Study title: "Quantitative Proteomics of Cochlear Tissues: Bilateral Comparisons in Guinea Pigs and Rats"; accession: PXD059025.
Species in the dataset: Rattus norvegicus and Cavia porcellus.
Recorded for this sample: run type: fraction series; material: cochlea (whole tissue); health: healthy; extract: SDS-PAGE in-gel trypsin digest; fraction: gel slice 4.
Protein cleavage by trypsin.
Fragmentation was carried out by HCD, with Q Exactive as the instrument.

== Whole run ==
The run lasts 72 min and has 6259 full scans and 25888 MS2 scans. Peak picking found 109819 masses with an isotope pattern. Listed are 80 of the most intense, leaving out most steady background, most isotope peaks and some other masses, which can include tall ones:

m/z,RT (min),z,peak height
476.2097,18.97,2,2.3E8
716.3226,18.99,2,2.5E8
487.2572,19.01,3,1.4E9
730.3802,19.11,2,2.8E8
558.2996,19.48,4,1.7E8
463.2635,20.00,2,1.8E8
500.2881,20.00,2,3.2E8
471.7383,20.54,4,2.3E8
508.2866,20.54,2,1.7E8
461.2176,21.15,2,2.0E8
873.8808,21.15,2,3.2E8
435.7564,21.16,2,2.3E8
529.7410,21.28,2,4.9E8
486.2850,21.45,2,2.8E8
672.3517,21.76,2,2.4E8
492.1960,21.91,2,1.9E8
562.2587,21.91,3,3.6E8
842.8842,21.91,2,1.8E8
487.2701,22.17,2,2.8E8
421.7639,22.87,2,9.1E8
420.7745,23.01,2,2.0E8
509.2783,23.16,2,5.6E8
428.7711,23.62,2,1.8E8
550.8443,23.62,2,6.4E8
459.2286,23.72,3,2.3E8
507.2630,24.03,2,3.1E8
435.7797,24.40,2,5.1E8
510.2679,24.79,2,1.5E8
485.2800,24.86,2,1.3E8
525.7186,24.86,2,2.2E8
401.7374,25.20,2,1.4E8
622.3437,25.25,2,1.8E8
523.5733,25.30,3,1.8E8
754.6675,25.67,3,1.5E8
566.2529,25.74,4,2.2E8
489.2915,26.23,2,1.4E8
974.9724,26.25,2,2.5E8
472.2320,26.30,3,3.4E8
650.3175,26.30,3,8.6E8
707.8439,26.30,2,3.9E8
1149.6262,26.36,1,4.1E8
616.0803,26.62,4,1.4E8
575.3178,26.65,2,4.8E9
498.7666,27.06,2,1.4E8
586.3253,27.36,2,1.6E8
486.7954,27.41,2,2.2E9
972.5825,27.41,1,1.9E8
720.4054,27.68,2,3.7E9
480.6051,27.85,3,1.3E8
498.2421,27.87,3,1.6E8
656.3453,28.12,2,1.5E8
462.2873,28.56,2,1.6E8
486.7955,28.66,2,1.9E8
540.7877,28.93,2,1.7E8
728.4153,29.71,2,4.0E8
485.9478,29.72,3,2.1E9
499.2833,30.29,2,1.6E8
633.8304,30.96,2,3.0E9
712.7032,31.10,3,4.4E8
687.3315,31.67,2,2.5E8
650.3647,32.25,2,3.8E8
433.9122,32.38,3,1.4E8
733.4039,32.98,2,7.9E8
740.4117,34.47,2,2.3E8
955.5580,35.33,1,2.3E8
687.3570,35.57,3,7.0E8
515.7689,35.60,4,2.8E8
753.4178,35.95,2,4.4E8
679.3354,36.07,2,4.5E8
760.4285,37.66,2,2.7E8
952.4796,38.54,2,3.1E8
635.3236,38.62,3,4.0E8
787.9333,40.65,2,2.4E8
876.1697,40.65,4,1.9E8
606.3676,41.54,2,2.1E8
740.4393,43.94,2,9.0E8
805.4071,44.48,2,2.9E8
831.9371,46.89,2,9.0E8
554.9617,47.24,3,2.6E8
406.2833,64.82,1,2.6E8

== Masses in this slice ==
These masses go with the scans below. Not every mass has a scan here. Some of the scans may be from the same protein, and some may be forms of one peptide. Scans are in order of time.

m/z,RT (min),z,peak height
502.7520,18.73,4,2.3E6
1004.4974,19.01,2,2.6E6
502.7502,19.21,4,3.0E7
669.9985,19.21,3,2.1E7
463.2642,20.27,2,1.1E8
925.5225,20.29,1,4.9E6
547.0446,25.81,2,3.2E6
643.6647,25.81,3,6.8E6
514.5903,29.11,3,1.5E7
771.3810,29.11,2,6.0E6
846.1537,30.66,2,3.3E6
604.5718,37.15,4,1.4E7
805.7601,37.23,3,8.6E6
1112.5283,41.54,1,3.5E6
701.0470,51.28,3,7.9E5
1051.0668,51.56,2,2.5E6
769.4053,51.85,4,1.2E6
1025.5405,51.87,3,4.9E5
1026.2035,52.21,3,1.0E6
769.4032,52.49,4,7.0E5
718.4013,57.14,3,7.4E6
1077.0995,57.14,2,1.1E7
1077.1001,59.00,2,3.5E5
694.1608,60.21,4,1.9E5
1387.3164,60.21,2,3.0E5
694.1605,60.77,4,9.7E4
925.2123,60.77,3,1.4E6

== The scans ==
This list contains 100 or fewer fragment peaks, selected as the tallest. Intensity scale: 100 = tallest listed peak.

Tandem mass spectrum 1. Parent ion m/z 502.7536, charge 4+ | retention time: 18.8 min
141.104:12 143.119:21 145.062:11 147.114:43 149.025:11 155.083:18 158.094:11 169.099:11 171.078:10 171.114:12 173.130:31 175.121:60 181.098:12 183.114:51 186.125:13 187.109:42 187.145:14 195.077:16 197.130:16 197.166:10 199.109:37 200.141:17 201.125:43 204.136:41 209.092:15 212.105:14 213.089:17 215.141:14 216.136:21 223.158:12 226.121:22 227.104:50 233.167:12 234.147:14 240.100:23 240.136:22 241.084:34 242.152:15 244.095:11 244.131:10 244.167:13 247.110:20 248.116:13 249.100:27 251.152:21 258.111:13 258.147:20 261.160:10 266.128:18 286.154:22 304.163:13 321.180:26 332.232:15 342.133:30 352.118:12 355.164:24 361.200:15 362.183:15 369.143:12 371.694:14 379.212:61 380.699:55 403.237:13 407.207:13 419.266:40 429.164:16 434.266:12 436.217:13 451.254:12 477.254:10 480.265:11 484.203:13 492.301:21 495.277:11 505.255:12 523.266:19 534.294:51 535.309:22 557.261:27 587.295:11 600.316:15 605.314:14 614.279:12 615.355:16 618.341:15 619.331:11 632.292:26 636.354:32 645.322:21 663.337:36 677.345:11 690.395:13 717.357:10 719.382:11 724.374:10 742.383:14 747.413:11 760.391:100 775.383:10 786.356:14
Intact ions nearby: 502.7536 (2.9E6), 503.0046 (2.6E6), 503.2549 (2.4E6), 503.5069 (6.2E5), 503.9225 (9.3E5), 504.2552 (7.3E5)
Peptide candidates: {"GSIQHLPEQEEPEDSKGK": "99%"}
From: Fetuin-B (Fetub, Q9QX79)
Explained peaks: {"145.062": "b2", "147.114": "y1", "186.125": "y2-H2O", "187.109": "y2-NH3", "204.136": "y2", "240.136": "b3-H2O", "258.147": "b3", "332.232": "y3", "342.133": "int. PED", "355.164": "int. PEQ", "371.694": "y7-H2O^2", "379.212": "int. IQH", "380.699": "y7^2", "419.266": "y4", "429.164": "int. PEDS", "436.217": "y8-H2O^2", "492.301": "int. IQHL", "505.255": "b5-H2O", "523.266": "b5", "534.294": "y5", "557.261": "int. PEDSK", "614.279": "int. PEDSKG", "618.341": "b6-H2O", "619.331": "b6-NH3", "636.354": "b6", "645.322": "y6-H2O", "663.337": "y6", "742.383": "y7-H2O", "760.391": "y7", "786.356": "b14-H2O^2"}

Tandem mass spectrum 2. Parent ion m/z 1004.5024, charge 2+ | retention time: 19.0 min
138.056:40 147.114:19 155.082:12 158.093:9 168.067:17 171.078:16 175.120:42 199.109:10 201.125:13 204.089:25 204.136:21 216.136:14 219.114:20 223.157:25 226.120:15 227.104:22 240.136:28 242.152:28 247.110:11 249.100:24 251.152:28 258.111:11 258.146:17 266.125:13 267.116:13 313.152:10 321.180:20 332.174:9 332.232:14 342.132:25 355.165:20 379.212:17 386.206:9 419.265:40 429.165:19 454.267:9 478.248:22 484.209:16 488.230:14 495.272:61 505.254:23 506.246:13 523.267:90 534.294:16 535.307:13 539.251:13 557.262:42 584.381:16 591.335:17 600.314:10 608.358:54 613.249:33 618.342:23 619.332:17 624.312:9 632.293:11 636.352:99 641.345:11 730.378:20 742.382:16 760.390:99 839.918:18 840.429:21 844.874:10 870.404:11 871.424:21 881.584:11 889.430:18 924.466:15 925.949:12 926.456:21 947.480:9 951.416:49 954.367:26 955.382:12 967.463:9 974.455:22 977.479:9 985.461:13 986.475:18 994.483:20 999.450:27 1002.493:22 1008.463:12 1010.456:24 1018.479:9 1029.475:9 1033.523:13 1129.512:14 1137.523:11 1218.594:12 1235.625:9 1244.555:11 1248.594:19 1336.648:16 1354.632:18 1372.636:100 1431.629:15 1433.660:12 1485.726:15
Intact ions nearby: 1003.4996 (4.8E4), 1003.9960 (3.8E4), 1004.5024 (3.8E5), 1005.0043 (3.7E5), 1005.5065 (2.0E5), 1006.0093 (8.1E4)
Same neutral mass as scan 1, in a different charge state and at about the same time. Recurring here: scan 1's b5, b6, y1, y2, y3, y4, y5 and y7.
Peptide candidates: {"GSIQHLPEQEEPEDSKGK": "99%"}
From: Fetuin-B (Fetub, Q9QX79)
Explained peaks: {"147.114": "y1", "204.136": "y2", "240.136": "b3-H2O", "258.146": "b3", "332.232": "y3", "342.132": "int. PED", "355.165": "int. PEQ", "379.212": "int. IQH", "386.206": "b4", "419.265": "y4", "429.165": "int. PEDS", "484.209": "int. PEQE", "495.272": "a5", "505.254": "b5-H2O", "523.267": "b5", "534.294": "y5", "557.262": "int. PEDSK", "608.358": "a6", "613.249": "int. PEQEE", "618.342": "b6-H2O", "636.352": "b6", "742.382": "y7-H2O", "760.390": "y7", "871.424": "y8-H2O", "889.430": "y8", "967.463": "y17-NH3^2", "1018.479": "y9", "1129.512": "y10-NH3", "1248.594": "b11", "1354.632": "y12-H2O", "1372.636": "y12", "1485.726": "y13"}

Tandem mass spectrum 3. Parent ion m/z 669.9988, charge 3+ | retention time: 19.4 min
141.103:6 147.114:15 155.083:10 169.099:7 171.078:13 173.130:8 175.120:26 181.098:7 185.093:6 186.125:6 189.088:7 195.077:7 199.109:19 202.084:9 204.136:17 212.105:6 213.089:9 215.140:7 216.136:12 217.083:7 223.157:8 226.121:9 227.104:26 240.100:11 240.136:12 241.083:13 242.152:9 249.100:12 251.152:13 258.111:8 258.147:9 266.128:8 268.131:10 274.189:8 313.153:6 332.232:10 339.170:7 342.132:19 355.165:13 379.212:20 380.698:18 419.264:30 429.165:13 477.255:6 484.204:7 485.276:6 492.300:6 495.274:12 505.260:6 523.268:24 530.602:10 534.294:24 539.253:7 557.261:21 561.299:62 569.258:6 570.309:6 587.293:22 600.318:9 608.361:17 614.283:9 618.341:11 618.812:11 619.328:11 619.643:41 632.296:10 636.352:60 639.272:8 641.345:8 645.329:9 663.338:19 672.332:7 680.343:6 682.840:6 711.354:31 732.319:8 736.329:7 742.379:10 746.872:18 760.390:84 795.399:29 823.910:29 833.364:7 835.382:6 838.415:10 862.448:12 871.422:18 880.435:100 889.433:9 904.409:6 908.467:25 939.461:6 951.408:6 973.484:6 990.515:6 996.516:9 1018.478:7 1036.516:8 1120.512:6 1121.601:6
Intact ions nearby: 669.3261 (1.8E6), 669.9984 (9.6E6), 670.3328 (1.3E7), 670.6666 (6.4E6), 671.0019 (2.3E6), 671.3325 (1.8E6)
Same neutral mass as scan 1, in a different charge state. Recurring here: scan 1's y1, y2, y3, y4, y5, y6, y7 and y7^2.
Peptide candidates: {"GSIQHLPEQEEPEDSKGK": "99%"}
From: Fetuin-B (Fetub, Q9QX79)
Explained peaks: {"147.114": "y1", "186.125": "y2-H2O", "204.136": "y2", "240.136": "b3-H2O", "258.147": "b3", "332.232": "y3", "342.132": "int. PED", "355.165": "int. PEQ", "379.212": "int. IQH", "380.698": "y7^2", "419.264": "y4", "429.165": "int. PEDS", "484.204": "int. PEQE", "492.300": "int. IQHL", "495.274": "a5", "505.260": "b5-H2O", "523.268": "b5", "534.294": "y5", "557.261": "int. PEDSK", "608.361": "a6", "614.283": "int. PEDSKG", "618.341": "b6-H2O", "619.328": "b6-NH3", "636.352": "b6", "645.329": "y6-H2O", "663.338": "y6", "742.379": "y7-H2O", "760.390": "y7", "862.448": "b8", "871.422": "y8-H2O", "889.433": "y8", "973.484": "b9-NH3", "990.515": "b9", "1018.478": "y9"}

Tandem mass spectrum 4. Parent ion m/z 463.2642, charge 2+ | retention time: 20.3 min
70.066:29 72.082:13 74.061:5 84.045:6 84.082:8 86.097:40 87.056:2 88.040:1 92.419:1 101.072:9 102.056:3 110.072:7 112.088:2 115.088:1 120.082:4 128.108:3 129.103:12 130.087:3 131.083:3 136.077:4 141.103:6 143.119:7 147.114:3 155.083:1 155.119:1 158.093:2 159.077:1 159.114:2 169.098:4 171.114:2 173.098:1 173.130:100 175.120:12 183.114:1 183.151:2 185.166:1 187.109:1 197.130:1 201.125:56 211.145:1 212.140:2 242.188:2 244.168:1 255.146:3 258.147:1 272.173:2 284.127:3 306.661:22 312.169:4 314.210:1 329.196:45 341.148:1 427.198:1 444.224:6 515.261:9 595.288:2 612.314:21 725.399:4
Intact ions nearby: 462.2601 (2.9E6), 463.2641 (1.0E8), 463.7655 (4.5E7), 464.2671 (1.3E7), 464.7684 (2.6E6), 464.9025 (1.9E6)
Peptide candidates: {"TVLPADGPR": "99%"}
From: Serotransferrin (Tf, P12346)
Explained peaks: {"70.066": "immonium P", "72.082": "immonium V", "74.061": "a1", "86.097": "immonium L/I", "88.040": "immonium D", "112.088": "immonium R-NH3", "141.103": "int. PA-CO", "155.083": "int. GP", "158.093": "y1-NH3", "169.098": "int. PA", "173.130": "a2", "175.120": "y1", "183.114": "b2-H2O", "183.151": "int. LP-CO", "201.125": "b2", "211.145": "int. LP", "255.146": "y2-NH3", "272.173": "y2", "284.127": "int. PAD", "306.661": "y6^2", "312.169": "y3-NH3", "314.210": "b3", "329.196": "y3", "341.148": "int. PADG", "427.198": "y4-NH3", "444.224": "y4", "515.261": "y5", "595.288": "y6-NH3", "612.314": "y6", "725.399": "y7"}

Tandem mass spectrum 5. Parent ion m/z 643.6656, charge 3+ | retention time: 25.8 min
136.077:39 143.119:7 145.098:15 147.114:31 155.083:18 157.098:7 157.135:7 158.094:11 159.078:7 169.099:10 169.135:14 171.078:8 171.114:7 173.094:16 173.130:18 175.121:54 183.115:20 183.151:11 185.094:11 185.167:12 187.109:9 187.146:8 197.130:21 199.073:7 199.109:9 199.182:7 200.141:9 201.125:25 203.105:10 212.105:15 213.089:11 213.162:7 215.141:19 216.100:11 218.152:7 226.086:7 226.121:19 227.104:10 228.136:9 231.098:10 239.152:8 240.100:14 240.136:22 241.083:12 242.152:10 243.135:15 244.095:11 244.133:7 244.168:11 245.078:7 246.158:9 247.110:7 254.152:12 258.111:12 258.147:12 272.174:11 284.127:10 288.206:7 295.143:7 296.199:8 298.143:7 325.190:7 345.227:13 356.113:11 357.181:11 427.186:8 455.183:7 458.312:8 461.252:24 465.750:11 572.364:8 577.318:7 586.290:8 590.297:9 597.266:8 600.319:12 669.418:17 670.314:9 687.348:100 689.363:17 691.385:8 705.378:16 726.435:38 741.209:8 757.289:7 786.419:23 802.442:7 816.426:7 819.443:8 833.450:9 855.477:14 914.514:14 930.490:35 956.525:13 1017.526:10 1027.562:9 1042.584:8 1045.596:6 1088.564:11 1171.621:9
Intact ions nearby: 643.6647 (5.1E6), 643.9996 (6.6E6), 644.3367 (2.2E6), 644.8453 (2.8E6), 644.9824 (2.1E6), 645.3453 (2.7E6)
Peptide candidates: {"ATEEDVLEQKVPEATNR": "99%"}
From: Antithrombin-III (rCG_45963, A6ID68)
Explained peaks: {"145.098": "a2", "155.083": "b2-H2O", "158.094": "y1-NH3", "173.094": "b2", "175.121": "y1", "284.127": "b3-H2O", "298.143": "int. PEA", "461.252": "y4", "590.297": "y5", "687.348": "y6", "786.419": "y7", "914.514": "y8", "1042.584": "y9", "1171.621": "y10"}

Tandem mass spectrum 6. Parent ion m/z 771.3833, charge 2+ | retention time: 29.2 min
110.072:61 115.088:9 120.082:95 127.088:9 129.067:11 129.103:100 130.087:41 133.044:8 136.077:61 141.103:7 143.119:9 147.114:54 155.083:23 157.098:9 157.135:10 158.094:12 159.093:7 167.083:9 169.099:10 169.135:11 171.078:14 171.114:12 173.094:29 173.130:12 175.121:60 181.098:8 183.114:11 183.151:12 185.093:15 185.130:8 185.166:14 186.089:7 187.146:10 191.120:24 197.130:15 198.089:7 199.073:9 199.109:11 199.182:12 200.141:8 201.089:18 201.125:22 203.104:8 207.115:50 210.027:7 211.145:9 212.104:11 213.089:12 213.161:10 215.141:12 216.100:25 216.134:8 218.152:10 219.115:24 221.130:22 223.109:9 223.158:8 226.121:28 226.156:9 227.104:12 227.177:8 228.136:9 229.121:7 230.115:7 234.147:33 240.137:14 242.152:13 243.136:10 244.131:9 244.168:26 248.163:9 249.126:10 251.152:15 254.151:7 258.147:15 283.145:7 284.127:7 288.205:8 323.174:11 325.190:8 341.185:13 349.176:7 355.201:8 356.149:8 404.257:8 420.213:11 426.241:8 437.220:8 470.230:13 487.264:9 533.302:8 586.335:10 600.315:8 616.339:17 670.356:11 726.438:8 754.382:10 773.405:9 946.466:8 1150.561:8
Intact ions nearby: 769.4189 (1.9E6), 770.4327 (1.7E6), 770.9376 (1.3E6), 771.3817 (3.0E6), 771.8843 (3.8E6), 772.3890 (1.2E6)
Peptide candidates: {"FATNFYQHLADSK": "99%"}
From: Antithrombin-III (rCG_45963, A6ID68)
Explained peaks: {"110.072": "immonium H", "120.082": "immonium F", "129.103": "y1-H2O", "130.087": "y1-NH3", "136.077": "immonium Y", "147.114": "y1", "191.120": "a2", "216.134": "y2-H2O", "219.115": "b2", "234.147": "y2", "349.176": "y3", "420.213": "y4", "437.220": "int. HLAD", "533.302": "y5", "670.356": "y6"}

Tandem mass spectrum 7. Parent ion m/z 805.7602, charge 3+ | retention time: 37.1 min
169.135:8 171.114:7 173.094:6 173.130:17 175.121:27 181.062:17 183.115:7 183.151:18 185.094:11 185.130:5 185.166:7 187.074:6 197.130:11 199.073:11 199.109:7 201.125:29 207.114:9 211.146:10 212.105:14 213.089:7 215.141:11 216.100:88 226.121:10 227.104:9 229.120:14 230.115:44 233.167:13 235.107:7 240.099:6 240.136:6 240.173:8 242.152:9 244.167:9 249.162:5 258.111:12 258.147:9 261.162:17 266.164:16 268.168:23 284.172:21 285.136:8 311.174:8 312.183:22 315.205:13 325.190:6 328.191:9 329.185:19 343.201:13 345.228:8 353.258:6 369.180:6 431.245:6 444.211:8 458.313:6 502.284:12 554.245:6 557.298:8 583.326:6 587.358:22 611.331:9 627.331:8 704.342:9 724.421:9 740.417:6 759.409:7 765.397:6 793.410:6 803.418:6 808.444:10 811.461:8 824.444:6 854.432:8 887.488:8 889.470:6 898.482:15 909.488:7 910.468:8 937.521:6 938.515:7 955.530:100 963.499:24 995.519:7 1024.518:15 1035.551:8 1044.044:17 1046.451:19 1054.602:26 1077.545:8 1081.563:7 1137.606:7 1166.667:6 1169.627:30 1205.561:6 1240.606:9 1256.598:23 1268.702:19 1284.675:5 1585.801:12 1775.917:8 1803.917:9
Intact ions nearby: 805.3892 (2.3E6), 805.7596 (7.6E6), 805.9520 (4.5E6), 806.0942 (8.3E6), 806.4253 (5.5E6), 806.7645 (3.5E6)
Peptide candidates: {"SQLPGIIAEGRDDLFVSDAFHK": "90%"}
From: Antithrombin-III (rCG_45963, A6ID68)
Explained peaks: {"199.073": "b2-NH3", "216.100": "b2", "266.164": "y2-H2O", "284.172": "y2", "311.174": "b3-H2O", "329.185": "b3", "431.245": "y3", "502.284": "y4", "704.342": "y6", "803.418": "y7", "910.468": "y16^2", "995.519": "y18^2", "1044.044": "y19^2"}
Looks chimeric with: TGAIVDVPVGDELLGR/2 at m/z 805.95, with y1 175.121, b3 230.115, b4 343.201, y3 345.228, y4 458.313, b6 557.298, y5 587.358, y7 759.409, y9 955.530, y10 1054.602, y11 1169.627, y12 1268.702

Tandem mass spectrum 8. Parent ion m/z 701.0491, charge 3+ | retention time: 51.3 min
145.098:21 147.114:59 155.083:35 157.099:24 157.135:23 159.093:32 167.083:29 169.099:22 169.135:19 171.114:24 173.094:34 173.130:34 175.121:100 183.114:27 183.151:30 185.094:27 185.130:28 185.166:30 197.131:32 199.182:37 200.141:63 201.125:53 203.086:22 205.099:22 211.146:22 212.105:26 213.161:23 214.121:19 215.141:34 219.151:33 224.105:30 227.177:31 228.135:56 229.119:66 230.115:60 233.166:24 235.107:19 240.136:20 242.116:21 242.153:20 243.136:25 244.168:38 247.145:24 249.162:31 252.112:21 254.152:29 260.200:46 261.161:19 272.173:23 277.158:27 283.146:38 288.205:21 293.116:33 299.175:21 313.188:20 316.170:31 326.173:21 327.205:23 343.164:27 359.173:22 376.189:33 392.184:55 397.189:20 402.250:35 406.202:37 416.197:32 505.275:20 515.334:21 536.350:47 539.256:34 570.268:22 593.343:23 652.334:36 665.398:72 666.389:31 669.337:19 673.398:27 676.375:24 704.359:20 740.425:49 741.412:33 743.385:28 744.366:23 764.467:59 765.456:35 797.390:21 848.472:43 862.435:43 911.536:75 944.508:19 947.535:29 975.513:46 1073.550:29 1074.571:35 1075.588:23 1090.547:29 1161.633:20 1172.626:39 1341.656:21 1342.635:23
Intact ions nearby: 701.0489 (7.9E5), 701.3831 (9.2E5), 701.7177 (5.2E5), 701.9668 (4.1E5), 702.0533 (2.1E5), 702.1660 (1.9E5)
Peptide candidates: {"ATTQWVVGPSYFVEYLIK": "98%"}
From: Fetuin-B (Fetub, Q9QX79)
Explained peaks: {"145.098": "a2", "147.114": "y1", "155.083": "b2-H2O", "159.093": "immonium W", "173.094": "b2", "260.200": "y2", "536.350": "y4", "570.268": "b5-H2O", "665.398": "y5", "669.337": "b6-H2O", "764.467": "y6", "911.536": "y7", "1161.633": "y9"}

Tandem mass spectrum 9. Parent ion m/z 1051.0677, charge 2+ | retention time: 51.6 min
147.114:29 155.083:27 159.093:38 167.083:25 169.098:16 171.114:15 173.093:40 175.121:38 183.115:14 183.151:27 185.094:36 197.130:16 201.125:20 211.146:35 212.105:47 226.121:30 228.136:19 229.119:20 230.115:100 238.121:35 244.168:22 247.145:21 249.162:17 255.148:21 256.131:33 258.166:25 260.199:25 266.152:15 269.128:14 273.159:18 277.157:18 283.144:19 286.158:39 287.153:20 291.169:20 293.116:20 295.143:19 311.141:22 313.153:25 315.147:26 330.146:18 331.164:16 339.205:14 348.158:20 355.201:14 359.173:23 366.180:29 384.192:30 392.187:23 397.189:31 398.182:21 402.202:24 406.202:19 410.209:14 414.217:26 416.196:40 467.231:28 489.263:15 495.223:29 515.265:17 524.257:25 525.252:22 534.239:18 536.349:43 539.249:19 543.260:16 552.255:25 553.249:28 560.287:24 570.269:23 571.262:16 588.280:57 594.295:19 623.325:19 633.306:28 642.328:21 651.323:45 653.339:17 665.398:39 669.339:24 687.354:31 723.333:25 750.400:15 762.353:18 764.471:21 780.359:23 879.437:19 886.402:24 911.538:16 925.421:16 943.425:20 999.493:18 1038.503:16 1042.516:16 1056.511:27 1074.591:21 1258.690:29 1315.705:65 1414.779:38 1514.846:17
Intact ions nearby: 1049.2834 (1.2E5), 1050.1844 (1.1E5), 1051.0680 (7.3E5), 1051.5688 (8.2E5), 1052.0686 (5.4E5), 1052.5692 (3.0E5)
The same neutral mass as scan 8, in a different charge state and at about the same time. Recurring here: scan 8's b2, y1, y2, y4, y5, y6 and y7.
Peptide candidates: {"ATTQWVVGPSYFVEYLIK": "99%"}
From: Fetuin-B (Fetub, Q9QX79)
Explained peaks: {"147.114": "y1", "155.083": "b2-H2O", "159.093": "immonium W", "173.093": "b2", "256.131": "b3-H2O", "260.199": "y2", "313.153": "int. TTQ-H2O", "330.146": "int. PSY-H2O", "331.164": "int. TTQ", "348.158": "int. PSY", "384.192": "b4-H2O", "392.187": "int. VEY", "402.202": "b4", "406.202": "int. EYL", "410.209": "int. YFV", "414.217": "int. QWV", "416.196": "int. TQW", "515.265": "int. TQWV", "536.349": "y4", "560.287": "a5", "570.269": "b5-H2O", "571.262": "b5-NH3", "588.280": "b5", "594.295": "int. PSYFV", "665.398": "y5", "669.339": "b6-H2O", "687.354": "b6", "764.471": "y6", "911.538": "y7", "1074.591": "y8", "1258.690": "y10", "1315.705": "y11", "1414.779": "y12"}

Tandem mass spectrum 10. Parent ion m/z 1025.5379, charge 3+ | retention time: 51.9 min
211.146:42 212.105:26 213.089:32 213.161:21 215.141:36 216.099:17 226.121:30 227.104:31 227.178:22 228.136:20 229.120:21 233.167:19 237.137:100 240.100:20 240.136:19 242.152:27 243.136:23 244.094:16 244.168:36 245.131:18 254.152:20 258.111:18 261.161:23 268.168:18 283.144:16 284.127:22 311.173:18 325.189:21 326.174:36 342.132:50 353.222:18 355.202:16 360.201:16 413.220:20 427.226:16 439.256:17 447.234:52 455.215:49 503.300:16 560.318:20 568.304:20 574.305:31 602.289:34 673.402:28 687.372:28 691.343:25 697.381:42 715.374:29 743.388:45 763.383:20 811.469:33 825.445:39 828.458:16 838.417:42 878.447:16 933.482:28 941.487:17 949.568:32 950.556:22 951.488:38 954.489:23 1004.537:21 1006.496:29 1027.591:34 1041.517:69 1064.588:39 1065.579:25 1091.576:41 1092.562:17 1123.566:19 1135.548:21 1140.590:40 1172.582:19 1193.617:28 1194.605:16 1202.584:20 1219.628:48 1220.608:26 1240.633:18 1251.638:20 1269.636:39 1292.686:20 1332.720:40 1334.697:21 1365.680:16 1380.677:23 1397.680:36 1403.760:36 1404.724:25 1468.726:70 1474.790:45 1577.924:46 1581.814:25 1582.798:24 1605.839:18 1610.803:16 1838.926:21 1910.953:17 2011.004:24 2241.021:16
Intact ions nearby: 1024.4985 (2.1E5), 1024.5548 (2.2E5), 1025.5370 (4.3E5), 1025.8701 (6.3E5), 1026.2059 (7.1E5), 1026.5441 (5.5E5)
Peptide candidates: {"HVPDEIFLLTAEQIAQEVSEQHLSQGR": "99%"}
From: Malic enzyme (Me3, A0A0G2K4C6)
Explained peaks: {"237.137": "b2", "342.132": "int. PDE", "360.201": "y3", "413.220": "y7^2", "447.234": "y4", "455.215": "int. PDEI", "560.318": "y5", "574.305": "b10-H2O^2", "602.289": "int. PDEIF", "691.343": "b6", "697.381": "y6", "715.374": "int. PDEIFL", "825.445": "y7", "838.417": "b7", "933.482": "b8-H2O", "951.488": "b8", "954.489": "y8", "1041.517": "y9", "1064.588": "b9", "1123.566": "y10-NH3", "1140.590": "y10", "1240.633": "y22-NH3^2", "1251.638": "y11-H2O", "1269.636": "y11", "1380.677": "y12-NH3", "1397.680": "y12", "1468.726": "y13", "1581.814": "y14", "1838.926": "y16", "2011.004": "y18"}

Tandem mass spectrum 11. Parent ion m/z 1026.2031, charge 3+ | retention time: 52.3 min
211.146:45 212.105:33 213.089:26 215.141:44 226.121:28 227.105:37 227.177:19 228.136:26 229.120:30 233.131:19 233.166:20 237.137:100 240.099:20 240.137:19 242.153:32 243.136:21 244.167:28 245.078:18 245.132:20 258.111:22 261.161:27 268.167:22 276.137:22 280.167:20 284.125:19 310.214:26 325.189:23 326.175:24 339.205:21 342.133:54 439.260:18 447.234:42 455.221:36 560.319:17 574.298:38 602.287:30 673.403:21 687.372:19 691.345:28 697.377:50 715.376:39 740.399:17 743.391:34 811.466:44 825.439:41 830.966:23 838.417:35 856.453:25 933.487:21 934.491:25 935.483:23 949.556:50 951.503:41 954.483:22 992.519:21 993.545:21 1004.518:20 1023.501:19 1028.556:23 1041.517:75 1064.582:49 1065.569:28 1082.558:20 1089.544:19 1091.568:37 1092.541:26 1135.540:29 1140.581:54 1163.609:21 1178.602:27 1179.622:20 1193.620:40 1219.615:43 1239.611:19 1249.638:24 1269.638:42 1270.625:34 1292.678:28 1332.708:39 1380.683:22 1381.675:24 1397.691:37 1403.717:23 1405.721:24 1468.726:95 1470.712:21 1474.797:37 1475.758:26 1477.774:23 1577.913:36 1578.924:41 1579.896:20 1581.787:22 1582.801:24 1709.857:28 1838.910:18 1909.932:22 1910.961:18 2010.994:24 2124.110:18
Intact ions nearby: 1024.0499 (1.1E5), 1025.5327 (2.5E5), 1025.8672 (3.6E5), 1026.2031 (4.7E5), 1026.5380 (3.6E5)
Peptide candidates: {"HVPDEIFLLTAEQIAQEVSEQHLSQGR at M+2": "99%"}
From: Malic enzyme (Me3, A0A0G2K4C6)
Explained peaks: {"237.137": "b2", "342.133": "int. PDE", "447.234": "y4", "560.319": "y5", "602.287": "int. PDEIF", "691.345": "b6", "697.377": "y6", "715.376": "int. PDEIFL", "825.439": "y7", "838.417": "b7", "933.487": "b8-H2O", "934.491": "b8-H2O 13C", "951.503": "b8", "954.483": "y8", "1023.501": "y9-H2O", "1041.517": "y9", "1064.582": "b9", "1140.581": "y10", "1249.638": "b22-NH3^2", "1269.638": "y11", "1397.691": "y12", "1468.726": "y13", "1475.758": "b13-H2O", "1581.787": "y14", "1582.801": "y14 13C", "1709.857": "y15", "1838.910": "y16", "1909.932": "y17", "2010.994": "y18", "2124.110": "y19"}

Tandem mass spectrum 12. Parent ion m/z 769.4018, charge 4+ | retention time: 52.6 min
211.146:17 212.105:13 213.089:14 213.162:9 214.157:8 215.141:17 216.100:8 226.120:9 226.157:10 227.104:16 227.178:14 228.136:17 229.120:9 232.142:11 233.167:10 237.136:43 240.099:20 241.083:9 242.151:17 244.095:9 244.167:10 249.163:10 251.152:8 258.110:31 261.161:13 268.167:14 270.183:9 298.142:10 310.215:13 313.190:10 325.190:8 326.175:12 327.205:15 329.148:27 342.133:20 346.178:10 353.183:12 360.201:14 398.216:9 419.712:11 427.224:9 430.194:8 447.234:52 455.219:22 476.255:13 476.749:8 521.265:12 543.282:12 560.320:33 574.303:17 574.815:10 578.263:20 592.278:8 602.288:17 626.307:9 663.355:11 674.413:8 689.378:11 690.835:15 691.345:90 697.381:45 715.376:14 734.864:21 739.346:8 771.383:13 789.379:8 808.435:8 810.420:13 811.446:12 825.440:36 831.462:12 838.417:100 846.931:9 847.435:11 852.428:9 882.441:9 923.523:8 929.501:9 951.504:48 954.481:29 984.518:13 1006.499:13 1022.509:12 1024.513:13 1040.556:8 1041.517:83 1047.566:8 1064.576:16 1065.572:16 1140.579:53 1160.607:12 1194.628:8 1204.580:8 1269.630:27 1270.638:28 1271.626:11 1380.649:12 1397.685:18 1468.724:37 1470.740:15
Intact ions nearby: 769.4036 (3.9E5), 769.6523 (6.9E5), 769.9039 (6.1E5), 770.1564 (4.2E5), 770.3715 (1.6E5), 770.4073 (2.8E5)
Same neutral mass as scan 10, in a different charge state. The peaks in common include scan 10's y6, y7, y8, y9, y10, y11, y12 and y13.
Peptide candidates: {"HVPDEIFLLTAEQIAQEVSEQHLSQGR": "99%"}
From: Malic enzyme (Me3, A0A0G2K4C6)
Explained peaks: {"213.089": "int. PD", "214.157": "int. QI-CO", "215.141": "int. LT", "216.100": "int. SQ", "227.178": "int. LL", "229.120": "int. EV", "232.142": "y2", "233.167": "int. IF-CO", "237.136": "b2", "240.099": "int. EQ-H2O", "242.151": "int. QI", "251.152": "int. HL", "258.110": "int. EQ", "261.161": "int. IF", "313.190": "int. QIA", "329.148": "int. AEQ", "342.133": "int. PDE", "346.178": "b6^2", "360.201": "y3", "419.712": "b7^2", "430.194": "int. TAEQ", "447.234": "y4", "455.219": "int. PDEI", "476.255": "b8^2", "521.265": "y9^2", "560.320": "y5", "578.263": "b5", "602.288": "int. PDEIF", "626.307": "y11-H2O^2", "663.355": "a6", "690.835": "y12-NH3^2", "691.345": "b6", "697.381": "y6", "715.376": "int. PDEIFL", "734.864": "y13^2", "810.420": "a7", "825.440": "y7", "838.417": "b7", "846.931": "y15-NH3^2", "847.435": "y15-NH3^2 13C", "951.504": "b8", "954.481": "y8", "1041.517": "y9", "1064.576": "b9", "1065.572": "b9 13C", "1140.579": "y10", "1269.630": "y11", "1270.638": "y11 13C", "1380.649": "y12-NH3", "1397.685": "y12", "1468.724": "y13"}

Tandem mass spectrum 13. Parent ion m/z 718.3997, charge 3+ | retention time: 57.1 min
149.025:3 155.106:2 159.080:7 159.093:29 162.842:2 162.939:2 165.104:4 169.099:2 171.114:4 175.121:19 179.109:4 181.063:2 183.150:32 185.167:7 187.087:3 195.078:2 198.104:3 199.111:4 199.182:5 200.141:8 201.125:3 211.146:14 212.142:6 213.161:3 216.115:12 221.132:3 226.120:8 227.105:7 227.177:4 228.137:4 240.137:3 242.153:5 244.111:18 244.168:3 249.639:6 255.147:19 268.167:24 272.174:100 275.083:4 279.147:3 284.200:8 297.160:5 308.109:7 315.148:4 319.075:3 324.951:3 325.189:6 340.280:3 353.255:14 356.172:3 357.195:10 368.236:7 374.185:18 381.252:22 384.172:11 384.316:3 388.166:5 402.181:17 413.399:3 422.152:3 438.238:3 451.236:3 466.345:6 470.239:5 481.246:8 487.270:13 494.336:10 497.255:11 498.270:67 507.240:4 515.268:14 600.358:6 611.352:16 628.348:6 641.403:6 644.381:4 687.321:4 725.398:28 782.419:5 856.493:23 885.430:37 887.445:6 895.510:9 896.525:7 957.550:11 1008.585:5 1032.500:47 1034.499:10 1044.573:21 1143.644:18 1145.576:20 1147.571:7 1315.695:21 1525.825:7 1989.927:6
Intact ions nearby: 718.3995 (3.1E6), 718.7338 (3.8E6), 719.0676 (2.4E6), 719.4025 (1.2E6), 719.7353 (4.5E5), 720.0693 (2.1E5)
Peptide candidates: {"SAGWIIPIGLLFC[Carbamidomethyl]NLPEPR": "99%"}
From: Serotransferrin (Tf, P12346)
Explained peaks: {"159.080": "b2", "159.093": "immonium W", "171.114": "int. IG", "175.121": "y1", "183.150": "int. IP-CO", "199.111": "int. PE-CO", "199.182": "int. II-CO", "200.141": "int. NL-CO", "211.146": "int. IP", "216.115": "int. GW-CO", "227.105": "int. PE", "227.177": "int. II", "228.137": "int. NL", "244.111": "int. GW", "249.639": "y4^2", "255.147": "y2-NH3", "268.167": "int. PIG", "272.174": "y2", "275.083": "int. C[Carbamidomethyl]N", "284.200": "int. IGL", "308.109": "int. FC[Carbamidomethyl]", "315.148": "int. AGW", "325.189": "int. NLP", "357.195": "int. GWI", "374.185": "a4", "381.252": "int. IPIG", "384.172": "b4-H2O", "388.166": "int. C[Carbamidomethyl]NL", "402.181": "b4", "422.152": "int. FC[Carbamidomethyl]N", "481.246": "y4-NH3", "487.270": "a5", "494.336": "int. PIGLL", "497.255": "b5-H2O", "498.270": "y4", "515.268": "b5", "600.358": "a6", "611.352": "y5", "628.348": "b6", "641.403": "int. PIGLLF", "725.398": "b7", "885.430": "y7", "895.510": "b9", "1008.585": "b10", "1032.500": "y8", "1145.576": "y9", "1315.695": "y11", "1525.825": "y13"}

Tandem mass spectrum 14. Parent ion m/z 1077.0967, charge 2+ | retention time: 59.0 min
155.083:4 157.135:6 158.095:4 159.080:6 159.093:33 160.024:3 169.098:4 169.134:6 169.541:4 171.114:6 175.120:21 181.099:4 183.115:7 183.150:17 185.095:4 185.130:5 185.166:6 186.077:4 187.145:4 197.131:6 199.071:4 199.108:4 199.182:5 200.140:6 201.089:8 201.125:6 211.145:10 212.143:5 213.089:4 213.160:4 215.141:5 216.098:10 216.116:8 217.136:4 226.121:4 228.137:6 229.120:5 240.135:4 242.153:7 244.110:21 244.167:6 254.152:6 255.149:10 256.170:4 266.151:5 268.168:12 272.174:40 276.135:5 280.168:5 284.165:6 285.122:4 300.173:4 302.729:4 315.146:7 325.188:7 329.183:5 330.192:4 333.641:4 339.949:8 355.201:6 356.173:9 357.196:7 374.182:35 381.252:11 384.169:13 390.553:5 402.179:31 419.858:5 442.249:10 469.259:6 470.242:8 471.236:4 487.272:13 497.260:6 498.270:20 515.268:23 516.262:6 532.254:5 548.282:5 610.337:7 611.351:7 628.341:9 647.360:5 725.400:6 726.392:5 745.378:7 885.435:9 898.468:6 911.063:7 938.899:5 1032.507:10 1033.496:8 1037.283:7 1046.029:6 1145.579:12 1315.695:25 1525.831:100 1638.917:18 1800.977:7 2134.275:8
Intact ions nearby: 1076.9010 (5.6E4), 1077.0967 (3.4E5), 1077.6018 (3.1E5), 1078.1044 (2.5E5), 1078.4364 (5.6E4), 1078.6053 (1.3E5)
Same neutral mass as scan 13, in a different charge state, but 2 min later. Shared peaks include that scan's y2, y4, y5, y7, y8, y9, y11 and y13.
Peptide candidates: {"SAGWIIPIGLLFC[Carbamidomethyl]NLPEPR": "99%"}
From: Serotransferrin (Tf, P12346)
Explained peaks: {"158.095": "y1-NH3", "159.080": "b2", "159.093": "immonium W", "171.114": "int. IG", "175.120": "y1", "183.150": "int. IP-CO", "200.140": "int. NL-CO", "211.145": "int. IP", "216.098": "b3", "216.116": "int. GW-CO", "228.137": "int. NL", "244.110": "int. GW", "255.149": "y2-NH3", "268.168": "int. PIG", "272.174": "y2", "300.173": "int. WI", "315.146": "int. AGW", "325.188": "int. NLP", "357.196": "int. GWI", "374.182": "a4", "381.252": "int. IPIG", "384.169": "b4-H2O", "402.179": "b4", "487.272": "a5", "497.260": "b5-H2O", "498.270": "y4", "515.268": "b5", "610.337": "b6-H2O", "611.351": "y5", "628.341": "b6", "725.400": "b7", "885.435": "y7", "1032.507": "y8", "1145.579": "y9", "1315.695": "y11", "1525.831": "y13", "1638.917": "y14"}

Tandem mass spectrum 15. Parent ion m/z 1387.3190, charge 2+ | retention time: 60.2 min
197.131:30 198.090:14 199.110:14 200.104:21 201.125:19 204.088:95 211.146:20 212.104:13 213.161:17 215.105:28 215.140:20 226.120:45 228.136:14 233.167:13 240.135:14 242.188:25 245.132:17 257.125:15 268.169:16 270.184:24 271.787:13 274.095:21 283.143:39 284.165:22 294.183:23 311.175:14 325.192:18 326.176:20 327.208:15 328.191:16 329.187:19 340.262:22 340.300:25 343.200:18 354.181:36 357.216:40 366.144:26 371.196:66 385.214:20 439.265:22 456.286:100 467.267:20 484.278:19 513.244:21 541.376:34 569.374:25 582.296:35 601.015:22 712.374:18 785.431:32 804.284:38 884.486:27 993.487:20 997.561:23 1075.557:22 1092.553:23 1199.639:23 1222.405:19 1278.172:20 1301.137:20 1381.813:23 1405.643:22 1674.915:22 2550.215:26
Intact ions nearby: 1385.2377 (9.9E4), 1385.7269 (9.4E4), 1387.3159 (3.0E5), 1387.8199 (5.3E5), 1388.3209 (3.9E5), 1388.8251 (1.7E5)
Peptide candidates: {"IKDVIPQGAIDELTALVLVNTIYFK": "90%"}
From: Antithrombin-III (rCG_45963, A6ID68)
Explained peaks: {"242.188": "b2", "294.183": "y2", "357.216": "b3", "439.265": "b4-NH3", "456.286": "b4", "541.376": "a5", "569.374": "b5", "785.431": "y6", "884.486": "y7", "997.561": "y8", "1381.813": "y12"}

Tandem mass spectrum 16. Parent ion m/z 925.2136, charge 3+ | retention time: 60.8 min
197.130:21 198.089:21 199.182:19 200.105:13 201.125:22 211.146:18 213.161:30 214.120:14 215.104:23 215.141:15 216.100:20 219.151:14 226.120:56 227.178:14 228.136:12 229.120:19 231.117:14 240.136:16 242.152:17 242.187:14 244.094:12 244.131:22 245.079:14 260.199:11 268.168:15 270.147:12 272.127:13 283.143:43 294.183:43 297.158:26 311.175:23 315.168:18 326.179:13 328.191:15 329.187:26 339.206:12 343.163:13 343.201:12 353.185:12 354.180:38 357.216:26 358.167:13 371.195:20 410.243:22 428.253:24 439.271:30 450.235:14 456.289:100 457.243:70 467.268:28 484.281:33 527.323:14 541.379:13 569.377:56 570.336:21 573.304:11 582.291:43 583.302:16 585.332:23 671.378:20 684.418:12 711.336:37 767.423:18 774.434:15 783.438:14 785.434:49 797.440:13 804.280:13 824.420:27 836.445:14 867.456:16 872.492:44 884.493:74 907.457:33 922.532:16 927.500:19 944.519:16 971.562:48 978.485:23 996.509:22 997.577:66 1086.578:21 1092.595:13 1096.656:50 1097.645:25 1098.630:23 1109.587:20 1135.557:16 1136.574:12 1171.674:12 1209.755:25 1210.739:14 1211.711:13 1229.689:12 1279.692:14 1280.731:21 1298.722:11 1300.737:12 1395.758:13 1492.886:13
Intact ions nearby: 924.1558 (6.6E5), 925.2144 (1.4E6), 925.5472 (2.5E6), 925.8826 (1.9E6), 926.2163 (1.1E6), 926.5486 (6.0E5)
The same neutral mass as scan 15, at another charge. Recurring here: scan 15's b2, b3, b4, b5, y2, y6, y7 and y8.
Peptide candidates: {"IKDVIPQGAIDELTALVLVNTIYFK": "99%"}
From: Antithrombin-III (rCG_45963, A6ID68)
Explained peaks: {"242.152": "int. GAI", "242.187": "b2", "283.143": "int. PQG", "294.183": "y2", "297.158": "int. VNT-H2O", "311.175": "int. NTI-H2O", "315.168": "int. VNT", "328.191": "int. DVI", "329.187": "int. NTI", "339.206": "b3-H2O", "343.201": "int. KDV", "354.180": "int. PQGA", "357.216": "b3", "428.253": "int. LVNT", "456.289": "b4", "457.243": "y3", "569.377": "b5", "570.336": "y4", "582.291": "int. PQGAID", "671.378": "y5", "767.423": "y6-H2O", "774.434": "b15-NH3^2", "785.434": "y6", "867.456": "y7-NH3", "884.493": "y7", "922.532": "b9", "997.577": "y8", "1096.656": "y9", "1209.755": "y10", "1279.692": "b12"}

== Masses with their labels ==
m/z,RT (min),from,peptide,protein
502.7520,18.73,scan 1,GSIQHLPEQEEPEDSKGK,Fetub
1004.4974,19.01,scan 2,GSIQHLPEQEEPEDSKGK,Fetub
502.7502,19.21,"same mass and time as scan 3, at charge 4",GSIQHLPEQEEPEDSKGK,Fetub
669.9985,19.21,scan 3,GSIQHLPEQEEPEDSKGK,Fetub
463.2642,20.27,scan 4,TVLPADGPR,Tf
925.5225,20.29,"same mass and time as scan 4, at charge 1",TVLPADGPR,Tf
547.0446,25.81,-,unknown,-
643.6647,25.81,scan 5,ATEEDVLEQKVPEATNR,Antithrombin-III (A6ID68)
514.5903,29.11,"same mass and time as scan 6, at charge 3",FATNFYQHLADSK,Antithrombin-III (A6ID68)
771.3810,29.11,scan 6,FATNFYQHLADSK,Antithrombin-III (A6ID68)
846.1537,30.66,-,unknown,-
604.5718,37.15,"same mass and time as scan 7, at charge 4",SQLPGIIAEGRDDLFVSDAFHK,Antithrombin-III (A6ID68)
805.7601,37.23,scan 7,SQLPGIIAEGRDDLFVSDAFHK,Antithrombin-III (A6ID68)
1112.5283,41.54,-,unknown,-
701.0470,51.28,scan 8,ATTQWVVGPSYFVEYLIK,Fetub
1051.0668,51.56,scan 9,ATTQWVVGPSYFVEYLIK,Fetub
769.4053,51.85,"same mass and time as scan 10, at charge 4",HVPDEIFLLTAEQIAQEVSEQHLSQGR,Me3
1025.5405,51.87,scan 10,HVPDEIFLLTAEQIAQEVSEQHLSQGR,Me3
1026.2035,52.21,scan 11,HVPDEIFLLTAEQIAQEVSEQHLSQGR at M+2,Me3
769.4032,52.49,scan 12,HVPDEIFLLTAEQIAQEVSEQHLSQGR,Me3
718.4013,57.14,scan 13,SAGWIIPIGLLFC[Carbamidomethyl]NLPEPR,Tf
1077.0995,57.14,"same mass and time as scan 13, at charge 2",SAGWIIPIGLLFC[Carbamidomethyl]NLPEPR,Tf
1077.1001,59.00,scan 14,SAGWIIPIGLLFC[Carbamidomethyl]NLPEPR,Tf
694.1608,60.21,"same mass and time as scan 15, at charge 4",IKDVIPQGAIDELTALVLVNTIYFK,Antithrombin-III (A6ID68)
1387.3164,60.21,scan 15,IKDVIPQGAIDELTALVLVNTIYFK,Antithrombin-III (A6ID68)
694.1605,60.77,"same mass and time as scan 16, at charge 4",IKDVIPQGAIDELTALVLVNTIYFK,Antithrombin-III (A6ID68)
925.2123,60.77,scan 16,IKDVIPQGAIDELTALVLVNTIYFK,Antithrombin-III (A6ID68)

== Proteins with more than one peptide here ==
- Scans 1, 2, 3, 8 and 9: 2 peptides of Fetuin-B (Fetub, Q9QX79). These scans cover residues 196-213 and 302-319 of its 378 residues.
- Scans 4, 13 and 14: 2 peptides of Serotransferrin (Tf, P12346). These scans cover residues 47-55 and 144-162 of its 698 residues.
- Scans 5, 6, 7, 15 and 16: 4 peptides of Antithrombin-III (rCG_45963, A6ID68). These scans cover residues 31-47, 59-71, 199-223 and 350-371 of its 433 residues.